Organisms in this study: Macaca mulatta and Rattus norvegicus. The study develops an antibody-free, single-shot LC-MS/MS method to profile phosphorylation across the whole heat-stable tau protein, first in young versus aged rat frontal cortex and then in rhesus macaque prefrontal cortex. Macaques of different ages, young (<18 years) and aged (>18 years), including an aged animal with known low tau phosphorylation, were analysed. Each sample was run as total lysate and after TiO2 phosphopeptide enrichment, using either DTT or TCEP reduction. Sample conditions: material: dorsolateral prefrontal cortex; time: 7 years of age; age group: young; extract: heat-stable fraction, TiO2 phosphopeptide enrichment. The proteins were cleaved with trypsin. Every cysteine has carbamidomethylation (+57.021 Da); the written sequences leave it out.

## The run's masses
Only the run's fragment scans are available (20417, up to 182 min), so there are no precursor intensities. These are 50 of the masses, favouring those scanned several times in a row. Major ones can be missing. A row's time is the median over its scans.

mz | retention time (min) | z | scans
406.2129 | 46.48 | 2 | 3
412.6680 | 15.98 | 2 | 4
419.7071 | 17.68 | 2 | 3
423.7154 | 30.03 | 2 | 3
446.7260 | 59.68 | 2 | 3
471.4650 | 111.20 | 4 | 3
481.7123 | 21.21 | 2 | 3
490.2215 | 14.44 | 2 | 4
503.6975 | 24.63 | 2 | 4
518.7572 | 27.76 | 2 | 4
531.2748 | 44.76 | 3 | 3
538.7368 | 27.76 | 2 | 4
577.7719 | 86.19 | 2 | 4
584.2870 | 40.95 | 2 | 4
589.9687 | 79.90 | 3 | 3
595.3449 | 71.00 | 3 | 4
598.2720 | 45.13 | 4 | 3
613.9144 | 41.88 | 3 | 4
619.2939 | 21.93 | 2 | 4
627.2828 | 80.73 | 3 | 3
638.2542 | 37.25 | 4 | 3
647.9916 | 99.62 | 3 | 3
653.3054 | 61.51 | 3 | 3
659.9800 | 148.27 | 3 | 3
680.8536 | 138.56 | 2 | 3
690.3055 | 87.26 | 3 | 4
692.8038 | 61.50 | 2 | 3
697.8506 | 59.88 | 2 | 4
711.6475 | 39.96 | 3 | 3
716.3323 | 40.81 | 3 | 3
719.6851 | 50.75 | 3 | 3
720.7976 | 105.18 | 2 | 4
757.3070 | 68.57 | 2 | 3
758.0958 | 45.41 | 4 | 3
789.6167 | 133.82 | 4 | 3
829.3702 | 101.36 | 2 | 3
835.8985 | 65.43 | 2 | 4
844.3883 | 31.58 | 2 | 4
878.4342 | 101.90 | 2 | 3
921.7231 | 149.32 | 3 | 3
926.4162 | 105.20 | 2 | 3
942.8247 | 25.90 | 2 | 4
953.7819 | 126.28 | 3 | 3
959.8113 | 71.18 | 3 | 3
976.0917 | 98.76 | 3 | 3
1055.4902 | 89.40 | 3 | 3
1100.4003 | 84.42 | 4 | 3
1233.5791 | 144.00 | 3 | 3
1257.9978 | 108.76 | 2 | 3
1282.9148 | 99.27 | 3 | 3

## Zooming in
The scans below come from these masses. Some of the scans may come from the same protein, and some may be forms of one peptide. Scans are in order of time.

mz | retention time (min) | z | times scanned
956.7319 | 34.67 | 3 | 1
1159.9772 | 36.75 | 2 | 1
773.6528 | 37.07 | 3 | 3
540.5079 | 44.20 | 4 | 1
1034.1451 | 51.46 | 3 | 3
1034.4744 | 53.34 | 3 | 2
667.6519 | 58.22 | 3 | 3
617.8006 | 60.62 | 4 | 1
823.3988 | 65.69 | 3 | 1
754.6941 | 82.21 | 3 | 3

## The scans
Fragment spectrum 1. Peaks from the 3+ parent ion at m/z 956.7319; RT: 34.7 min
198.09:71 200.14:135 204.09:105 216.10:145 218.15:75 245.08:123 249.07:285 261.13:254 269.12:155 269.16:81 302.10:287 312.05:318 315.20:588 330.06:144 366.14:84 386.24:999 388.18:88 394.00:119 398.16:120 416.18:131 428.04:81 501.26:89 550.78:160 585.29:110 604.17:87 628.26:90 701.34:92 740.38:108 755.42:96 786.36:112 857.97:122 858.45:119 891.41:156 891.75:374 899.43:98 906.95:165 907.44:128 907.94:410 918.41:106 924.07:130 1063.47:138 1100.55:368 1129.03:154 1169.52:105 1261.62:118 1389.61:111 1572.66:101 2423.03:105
Fragment annotation: y_2 +AK (218.15), y_3 +P (315.20), y_4 +A (386.24), y_5 +D (501.26), y_7 +AE (701.34), y_11 (1100.55), y_11++ (550.78), b_3 +AGS (216.10), b_5 +AE (416.18), y_2-H2O (200.14), y_12-H3PO4++ (585.29), b_3-H2O (198.09), b_4-H2O (269.12), b_5-H2O (398.16), b_7-H2O (628.26), b_15-H3PO4 (1389.61), a_5 (388.18), precursor-H3PO4+++ (924.07), int. ED (245.08)
Possible peptides:
  AGSAETESATKAS[Phospho]TDNS[Phospho]PSSKAEDAPAK 25%
  AGSAETES[Phospho]ATKASTDNS[Phospho]PSSKAEDAPAK 25%
  AGSAETESATKAST[Phospho]DNS[Phospho]PSSKAEDAPAK 15%
  AGSAETESAT[Phospho]KASTDNS[Phospho]PSSKAEDAPAK 15%
The site of the modification is ambiguous.
From: Neuromodulin (EGK_11312, G7MKD0), if the peptide is right

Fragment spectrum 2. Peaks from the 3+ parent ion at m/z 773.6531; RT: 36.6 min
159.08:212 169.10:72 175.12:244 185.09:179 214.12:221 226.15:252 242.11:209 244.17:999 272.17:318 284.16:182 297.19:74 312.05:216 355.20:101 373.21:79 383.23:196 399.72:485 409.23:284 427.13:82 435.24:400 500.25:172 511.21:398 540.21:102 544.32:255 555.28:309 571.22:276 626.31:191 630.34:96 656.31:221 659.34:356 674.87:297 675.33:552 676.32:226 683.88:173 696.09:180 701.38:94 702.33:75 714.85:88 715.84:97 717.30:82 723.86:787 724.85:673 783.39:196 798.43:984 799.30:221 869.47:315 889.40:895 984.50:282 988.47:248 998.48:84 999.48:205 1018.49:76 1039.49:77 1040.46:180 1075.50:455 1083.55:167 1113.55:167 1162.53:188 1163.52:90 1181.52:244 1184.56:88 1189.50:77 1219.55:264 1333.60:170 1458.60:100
Fragment annotation: y_2 +PK (244.17), y_3 +E (373.21), y_5 +KE (630.34), y_6 +A (701.38), y_7 +P (798.43), y_7++ (399.72), y_8 +A (869.47), y_8++ (435.24), y_9 +D (984.50), y_10 +E (1113.55), b_2 +AS (159.08), y_2-H2O (226.15), y_3-H2O (355.20), y_15-H3PO4++ (783.39), b_3-H2O (242.11), int. PAK (297.19), int. PAKEE (555.28)
Possible peptides:
  ASTDNS[Phospho]PS[Phospho]SKAEDAPAKEEPK 55%
  ASTDNS[Phospho]PSS[Phospho]KAEDAPAKEEPK 35%
The site of the modification is ambiguous.
From: Neuromodulin (EGK_11312, G7MKD0)

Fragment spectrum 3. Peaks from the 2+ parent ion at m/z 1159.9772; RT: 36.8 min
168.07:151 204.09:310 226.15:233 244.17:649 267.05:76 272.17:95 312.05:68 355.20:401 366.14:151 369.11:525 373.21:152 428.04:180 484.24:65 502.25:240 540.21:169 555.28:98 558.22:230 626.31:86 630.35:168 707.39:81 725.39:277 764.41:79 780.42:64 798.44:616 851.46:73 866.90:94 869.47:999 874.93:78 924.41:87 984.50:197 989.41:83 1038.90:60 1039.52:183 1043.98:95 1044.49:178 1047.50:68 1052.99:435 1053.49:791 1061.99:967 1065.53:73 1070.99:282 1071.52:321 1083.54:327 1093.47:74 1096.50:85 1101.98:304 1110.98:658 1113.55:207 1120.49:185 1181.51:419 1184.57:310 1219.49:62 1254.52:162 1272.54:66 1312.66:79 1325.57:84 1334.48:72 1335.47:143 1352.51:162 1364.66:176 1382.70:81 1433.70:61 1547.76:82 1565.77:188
Fragment annotation: y_2 +PK (244.17), y_3 +E (373.21), y_4 +E (502.25), y_5 +K (630.35), y_7 +PA (798.44), y_8 +A (869.47), y_9 +D (984.50), y_10 +E (1113.55), y_11 +A (1184.57), y_12 +K (1312.66), b_12 (1335.47), y_2-H2O (226.15), y_3-H2O (355.20), y_4-H2O (484.24), y_7-H2O (780.42), y_8-H2O (851.46), y_10-NH3 (1096.50), y_15-H3PO4 (1565.77), y_16-H3PO4++ (866.90), b_6-H3PO4 (558.22), b_13-H3PO4 (1352.51), b_19-H3PO4++ (989.41), precursor-H3PO4++ (1110.98), int. PAKEE (555.28)
Possible peptides:
  ASTDNS[Phospho]PS[Phospho]SKAEDAPAKEEPK 30%
  ASTDNS[Phospho]PSS[Phospho]KAEDAPAKEEPK 30%
  AS[Phospho]TDNSPS[Phospho]SKAEDAPAKEEPK 10%
  AST[Phospho]DNSPS[Phospho]SKAEDAPAKEEPK 10%
The site of the modification is ambiguous.
From: Neuromodulin (EGK_11312, G7MKD0)

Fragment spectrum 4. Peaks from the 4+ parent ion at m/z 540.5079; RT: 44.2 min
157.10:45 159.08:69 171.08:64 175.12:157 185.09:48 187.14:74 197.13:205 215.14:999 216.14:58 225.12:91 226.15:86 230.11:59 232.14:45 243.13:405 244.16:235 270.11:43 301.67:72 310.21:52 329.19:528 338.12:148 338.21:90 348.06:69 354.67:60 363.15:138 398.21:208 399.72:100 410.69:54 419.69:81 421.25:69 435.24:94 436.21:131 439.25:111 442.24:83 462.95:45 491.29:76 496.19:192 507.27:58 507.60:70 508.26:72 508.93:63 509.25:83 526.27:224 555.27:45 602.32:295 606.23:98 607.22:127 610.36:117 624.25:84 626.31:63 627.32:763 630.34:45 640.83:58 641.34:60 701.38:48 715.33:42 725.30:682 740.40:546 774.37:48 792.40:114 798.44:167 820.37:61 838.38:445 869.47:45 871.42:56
Fragment annotation: y_2 +PK (244.16), y_5 +KEE (630.34), y_6 +A (701.38), y_7 +P (798.44), y_7++ (399.72), y_8 +A (869.47), y_8++ (435.24), y_15++ (792.40), b_2 +AS (159.08), y_2-H2O (226.15)
Possible peptides:
  ASTDNSPSSKAEDAPAKEEPK 90%
From: Neuromodulin (EGK_11312, G7MKD0)

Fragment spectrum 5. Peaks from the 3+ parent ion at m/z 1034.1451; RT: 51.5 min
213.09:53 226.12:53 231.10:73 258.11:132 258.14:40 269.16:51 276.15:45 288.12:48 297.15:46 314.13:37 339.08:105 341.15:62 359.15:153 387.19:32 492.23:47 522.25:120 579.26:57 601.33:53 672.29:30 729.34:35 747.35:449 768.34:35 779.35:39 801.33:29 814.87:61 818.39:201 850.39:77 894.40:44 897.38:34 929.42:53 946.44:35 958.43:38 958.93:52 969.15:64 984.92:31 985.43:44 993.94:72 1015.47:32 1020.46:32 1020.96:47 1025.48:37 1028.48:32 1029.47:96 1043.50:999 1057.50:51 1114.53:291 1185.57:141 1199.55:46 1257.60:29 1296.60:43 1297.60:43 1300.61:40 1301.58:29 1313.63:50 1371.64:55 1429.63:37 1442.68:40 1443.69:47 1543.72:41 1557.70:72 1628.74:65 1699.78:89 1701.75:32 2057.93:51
Fragment annotation: y_2 +EK (276.15), y_4 +SE (492.23), y_5 +S (579.26), y_7 +PA (747.35), y_8 +A (818.39), y_9 +Q (946.44), y_10 +P (1043.50), y_10++ (522.25), y_12 +AA (1185.57), y_13 +Q (1313.63), y_14 +E (1442.68), y_15 +T (1543.72), y_27++ (1371.64), b_3 +AGE (258.11), b_4 +T (359.15), b_7 +PSE (672.29), b_8 +E (801.33), b_9 +K (929.42), b_11 +KG (1114.53), b_13 +EG (1300.61), b_16 +DAA (1557.70), b_16++ (779.35), b_18++ +TE (894.40), b_19++ +Q (958.43), b_20++ +A (993.94), b_21 +A (2057.93), b_21++ (1029.47), y_2-H2O (258.14), y_3-H2O (387.19), y_7-H2O (729.34), y_10-H2O (1025.48), y_13-NH3 (1296.60), b_4-H2O (341.15), b_20-NH3++ (985.43), b_21-H2O++ (1020.46), b_21-NH3++ (1020.96), precursor-NH3+++ (1028.48), int. ET-H2O (213.09), int. PQ (226.12), int. ET (231.10), int. GET (288.12), int. APQ (297.15), int. PSE (314.13), b_19++ isotope (958.93), y_14 isotope (1443.69)
Possible peptides:
  AGETPSEEKKGEGDAATEQAAPQAPASSEEK 99%
From: Neuromodulin (EGK_11312, G7MKD0)

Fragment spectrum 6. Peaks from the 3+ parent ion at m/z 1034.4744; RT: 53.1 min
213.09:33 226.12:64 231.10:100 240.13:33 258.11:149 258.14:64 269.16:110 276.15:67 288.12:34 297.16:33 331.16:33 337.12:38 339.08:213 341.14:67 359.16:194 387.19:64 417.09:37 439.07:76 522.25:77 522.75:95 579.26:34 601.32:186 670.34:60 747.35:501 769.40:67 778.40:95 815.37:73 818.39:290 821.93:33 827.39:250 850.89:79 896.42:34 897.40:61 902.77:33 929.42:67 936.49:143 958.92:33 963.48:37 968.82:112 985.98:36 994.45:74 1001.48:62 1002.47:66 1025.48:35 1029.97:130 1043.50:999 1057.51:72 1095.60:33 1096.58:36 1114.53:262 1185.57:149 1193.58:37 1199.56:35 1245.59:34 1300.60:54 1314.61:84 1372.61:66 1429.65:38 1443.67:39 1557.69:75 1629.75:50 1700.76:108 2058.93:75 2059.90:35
Against scan 5, this peptide measures about 0.99 Da heavier. Shared peaks include that scan's b_16, y_2, y_5, y_7, y_8, y_10, y_10++ and y_12. Shifted by that mass, divided by the ion's charge: scan 5's b_19++ to 958.92, b_20++ to 994.45, b_21 to 2058.93, b_21++ to 1029.97, y_13 to 1314.61.
Fragment annotation: y_2 +EK (276.15), y_5 +SSE (579.26), y_7 +PA (747.35), y_8 +A (818.39), y_10 +PQ (1043.50), y_10++ (522.25), y_12 +AA (1185.57), y_13 +Q[Deamidated] (1314.61), y_14 +E (1443.67), b_3 +AGE (258.11), b_4 +T (359.16), b_9 (929.42), b_10 +K (1057.51), b_11 +G (1114.53), b_13 +EG (1300.60), b_16 +DAA (1557.69), b_19++ +TEQ[Deamidated] (958.92), b_20++ +A (994.45), b_21 +A (2058.93), b_21++ (1029.97), y_2-H2O (258.14), y_3-H2O (387.19), y_10-H2O (1025.48), b_4-H2O (341.14), a_4 (331.16), int. ET-H2O (213.09), int. PQ (226.12), int. ET (231.10), int. AAP (240.13), int. GET (288.12), int. APQ (297.16), y_10++ isotope (522.75)
Possible peptides:
  AGETPSEEKKGEGDAATEQ[Deamidated]AAPQAPASSEEK 99%
From: Neuromodulin (EGK_11312, G7MKD0)

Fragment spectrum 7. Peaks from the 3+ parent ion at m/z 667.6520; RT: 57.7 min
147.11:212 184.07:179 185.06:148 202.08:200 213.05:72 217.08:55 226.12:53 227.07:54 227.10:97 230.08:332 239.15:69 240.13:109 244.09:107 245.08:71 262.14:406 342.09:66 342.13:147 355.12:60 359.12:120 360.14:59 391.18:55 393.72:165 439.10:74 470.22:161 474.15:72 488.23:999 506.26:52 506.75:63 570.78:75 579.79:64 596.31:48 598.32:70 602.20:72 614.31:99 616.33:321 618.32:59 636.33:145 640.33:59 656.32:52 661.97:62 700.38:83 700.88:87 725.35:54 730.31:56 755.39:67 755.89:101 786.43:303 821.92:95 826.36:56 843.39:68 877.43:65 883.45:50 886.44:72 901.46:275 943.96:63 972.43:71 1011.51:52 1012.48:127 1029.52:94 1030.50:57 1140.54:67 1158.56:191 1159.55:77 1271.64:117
Fragment annotation: y_1 +K (147.11), y_2 +D (262.14), y_3 +E (391.18), y_4 +P (488.23), y_5 +K (616.33), y_7 +GI (786.43), y_7++ (393.72), y_8 +D (901.46), y_9 +Q (1029.52), y_10 +E (1158.56), y_10++ (579.79), y_11 +I (1271.64), y_11++ (636.33), y_12++ +K (700.38), y_14++ +DQ (821.92), y_15++ +E (886.44), y_16++ +D (943.96), b_2 +ND (230.08), b_3 +E (359.12), b_4 +D (474.15), b_5 +Q (602.20), b_6 +K (730.31), b_7 +I (843.39), b_8 +E (972.43), y_4-H2O (470.22), y_5-H2O (598.32), y_8-H2O (883.45), y_9-H2O (1011.51), y_9-H2O++ (506.26), y_9-NH3++ (506.75), y_10-H2O (1140.54), y_10-H2O++ (570.78), y_13-NH3++ (755.89), y_15-H2O++ (877.43), b_2-NH3 (213.05), b_3-NH3 (342.09), b_7-NH3 (826.36), a_2 (202.08), precursor-NH3+++ (661.97), int. DE-CO (217.08), int. DE-H2O (227.07), int. PE (227.10), int. DQ (244.09), int. DE (245.08), int. PED (342.13), y_12++ isotope (700.88)
Possible peptides:
  NDEDQKIEQDGIKPEDK 99%
From: Neuromodulin (EGK_11312, G7MKD0)

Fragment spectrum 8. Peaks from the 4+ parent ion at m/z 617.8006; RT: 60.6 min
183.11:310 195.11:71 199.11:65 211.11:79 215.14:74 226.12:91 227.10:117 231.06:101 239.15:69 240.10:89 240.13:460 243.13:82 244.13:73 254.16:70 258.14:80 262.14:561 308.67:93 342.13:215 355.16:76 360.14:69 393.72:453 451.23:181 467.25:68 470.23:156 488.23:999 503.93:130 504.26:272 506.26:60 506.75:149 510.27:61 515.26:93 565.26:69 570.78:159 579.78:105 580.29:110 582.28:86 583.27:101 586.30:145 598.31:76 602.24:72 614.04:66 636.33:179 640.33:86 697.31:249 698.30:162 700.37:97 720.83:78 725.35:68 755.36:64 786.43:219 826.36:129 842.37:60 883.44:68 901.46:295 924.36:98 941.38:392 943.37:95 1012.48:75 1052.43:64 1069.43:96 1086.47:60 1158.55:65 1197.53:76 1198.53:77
Compared with scan 7, this peptide measures about 467.24 Da heavier. Recurring here: scan 7's y_4, y_7, y_7++, y_8, y_10, y_10++, y_11++ and y_12++. Shifted by that mass: scan 7's b_2 to 697.31 (b_6 here), b_3 to 826.36 (b_7 here), b_4 to 941.38 (b_8 here), b_5 to 1069.43 (b_9 here), b_6 to 1197.53 (b_10 here).
Fragment annotation: y_2 +DK (262.14), y_4 +PE (488.23), y_5++ +K (308.67), y_7 +GI (786.43), y_7++ (393.72), y_8 +D (901.46), y_8++ (451.23), y_9++ +Q (515.26), y_10 +E (1158.55), y_10++ (579.78), y_11++ +I (636.33), y_12++ +K (700.37), y_12+++ (467.25), b_2 +[Gln->pyro-Glu]-QV (211.11), b_5 +EKN (582.28), b_6 +D (697.31), b_7 +E (826.36), b_8 +D (941.38), b_9 +Q (1069.43), b_10 +K (1197.53), y_2-H2O (244.13), y_4-H2O (470.23), y_5-H2O (598.31), y_8-H2O (883.44), y_9-H2O++ (506.26), y_9-NH3++ (506.75), y_10-H2O++ (570.78), b_5-NH3 (565.26), b_8-NH3 (924.36), a_2 (183.11), int. PE-CO (199.11), int. IE-CO (215.14), int. PE (227.10), int. EK-H2O (240.13), int. IE (243.13), int. EK (258.14), int. PED (342.13), y_10++ isotope (580.29), b_10 isotope (1198.53)
Possible peptides:
  [Gln->pyro-Glu]-QVEKNDEDQKIEQDGIKPEDK 99%
From: a variant or close relative of Neuromodulin (EGK_11312, G7MKD0)

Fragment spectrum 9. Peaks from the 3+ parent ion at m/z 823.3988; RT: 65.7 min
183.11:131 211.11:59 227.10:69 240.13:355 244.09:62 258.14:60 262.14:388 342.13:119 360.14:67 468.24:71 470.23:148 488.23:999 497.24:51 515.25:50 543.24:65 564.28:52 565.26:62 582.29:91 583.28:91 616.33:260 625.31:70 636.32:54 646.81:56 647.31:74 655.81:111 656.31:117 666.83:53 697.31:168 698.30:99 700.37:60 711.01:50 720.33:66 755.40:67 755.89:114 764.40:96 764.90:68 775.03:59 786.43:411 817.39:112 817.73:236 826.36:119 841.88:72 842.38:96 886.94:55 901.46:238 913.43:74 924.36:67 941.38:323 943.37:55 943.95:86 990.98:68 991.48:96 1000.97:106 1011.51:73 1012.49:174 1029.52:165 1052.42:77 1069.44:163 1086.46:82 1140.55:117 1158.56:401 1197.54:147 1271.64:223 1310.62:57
Same neutral mass as scan 8, at another charge, but 5 min later. Recurring here: that scan's b_10, y_2, y_4, y_7, y_8, y_10, y_11++ and y_12++.
Fragment annotation: y_2 +DK (262.14), y_4 +PE (488.23), y_5 +K (616.33), y_7 +GI (786.43), y_8 +D (901.46), y_9 +Q (1029.52), y_10 +E (1158.56), y_11 +I (1271.64), y_11++ (636.32), y_12++ +K (700.37), y_13++ +Q (764.40), y_16++ +DED (943.95), y_17++ +N (1000.97), b_2 +[Gln->pyro-Glu]-QV (211.11), b_4 +EK (468.24), b_5 +N (582.29), b_6 +D (697.31), b_7 +E (826.36), b_8 +D (941.38), b_9 +Q (1069.44), b_10 +K (1197.54), b_11 +I (1310.62), b_11++ (655.81), b_12++ +E (720.33), b_14++ +QD (841.88), b_17++ +GIK (990.98), y_4-H2O (470.23), y_9-H2O (1011.51), y_9-NH3 (1012.49), y_10-H2O (1140.55), y_13-H2O++ (755.40), y_13-NH3++ (755.89), b_5-H2O (564.28), b_5-NH3 (565.26), b_8-NH3 (924.36), b_9-NH3 (1052.42), b_11-H2O++ (646.81), b_11-NH3++ (647.31), a_2 (183.11), precursor-H2O+++ (817.39), precursor-NH3+++ (817.73), int. PE (227.10), int. EK-H2O (240.13), int. DQ (244.09), int. EK (258.14), int. PED (342.13), b_11++ isotope (656.31), b_14++ isotope (842.38), b_17++ isotope (991.48)
Possible peptides:
  [Gln->pyro-Glu]-QVEKNDEDQKIEQDGIKPEDK 99%
From: a variant or close relative of Neuromodulin (EGK_11312, G7MKD0)

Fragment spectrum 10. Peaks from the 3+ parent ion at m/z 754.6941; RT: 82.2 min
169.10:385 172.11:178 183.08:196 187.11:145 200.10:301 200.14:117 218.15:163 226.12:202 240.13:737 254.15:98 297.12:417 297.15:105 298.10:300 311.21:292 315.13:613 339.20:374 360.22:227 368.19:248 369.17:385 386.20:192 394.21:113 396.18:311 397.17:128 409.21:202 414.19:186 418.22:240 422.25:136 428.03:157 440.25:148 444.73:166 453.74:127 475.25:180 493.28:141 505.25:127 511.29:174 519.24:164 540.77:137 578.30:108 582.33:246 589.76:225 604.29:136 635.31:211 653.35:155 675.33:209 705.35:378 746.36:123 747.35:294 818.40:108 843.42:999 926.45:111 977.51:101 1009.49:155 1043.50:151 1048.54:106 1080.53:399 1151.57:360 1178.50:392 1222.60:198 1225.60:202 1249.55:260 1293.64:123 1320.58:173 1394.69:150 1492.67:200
Fragment annotation: y_2 +AK (218.15), y_4 +AA (360.22), y_5 +D (475.25), y_6 +E (604.29), y_7 +A (675.33), y_8 +A (746.36), y_9 +P (843.42), b_2 +QA (200.10), b_3 +D (315.13), y_2-H2O (200.14), y_10-H3PO4 (926.45), y_12-H2O (1178.50), y_12-H2O++ (589.76), y_13-H2O (1249.55), y_14-H2O (1320.58), y_16-H2O (1492.67), b_2-NH3 (183.08), b_3-H2O (297.12), b_3-NH3 (298.10), b_4-H2O (396.18), b_4-NH3 (397.17), b_7-H2O (635.31), b_11-H2O (977.51), b_12-H2O (1048.54), a_2 (172.11), int. PA (169.10), int. PAA (240.13), int. VPAA (339.20), int. PAAE (369.17), int. PAAVT (440.25)
Possible peptides:
  QADVPAAVTAAAATT[Phospho]PAAEDAAAK 60%
  QADVPAAVT[Phospho]AAAATTPAAEDAAAK 25%
  QADVPAAVTAAAAT[Phospho]TPAAEDAAAK 5%
The site of the modification is ambiguous.
From: Neuromodulin (EGK_11312, G7MKD0)

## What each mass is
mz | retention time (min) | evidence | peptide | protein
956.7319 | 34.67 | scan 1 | AGSAETESATKAS[Phospho]TDNS[Phospho]PSSKAEDAPAK (only a guess) | Neuromodulin (G7MKD0), if the peptide is right
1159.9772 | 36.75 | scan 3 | ASTDNS[Phospho]PS[Phospho]SKAEDAPAKEEPK (site uncertain) | Neuromodulin (G7MKD0)
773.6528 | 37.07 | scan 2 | ASTDNS[Phospho]PS[Phospho]SKAEDAPAKEEPK (site uncertain) | Neuromodulin (G7MKD0)
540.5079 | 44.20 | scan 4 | ASTDNSPSSKAEDAPAKEEPK | Neuromodulin (G7MKD0)
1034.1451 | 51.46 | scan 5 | AGETPSEEKKGEGDAATEQAAPQAPASSEEK | Neuromodulin (G7MKD0)
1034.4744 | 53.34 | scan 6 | AGETPSEEKKGEGDAATEQ[Deamidated]AAPQAPASSEEK | Neuromodulin (G7MKD0)
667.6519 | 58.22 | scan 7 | NDEDQKIEQDGIKPEDK | Neuromodulin (G7MKD0)
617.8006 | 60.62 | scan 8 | [Gln->pyro-Glu]-QVEKNDEDQKIEQDGIKPEDK | a variant or close relative of Neuromodulin (G7MKD0)
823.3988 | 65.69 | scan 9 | [Gln->pyro-Glu]-QVEKNDEDQKIEQDGIKPEDK | a variant or close relative of Neuromodulin (G7MKD0)
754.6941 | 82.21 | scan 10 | QADVPAAVTAAAATT[Phospho]PAAEDAAAK (site uncertain) | Neuromodulin (G7MKD0)

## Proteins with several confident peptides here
- Scans 2, 3, 4, 5, 6, 7, 8, 9 and 10: 5 peptides of Neuromodulin (EGK_11312, G7MKD0) or of its close relatives. Scan 1 may belong here too.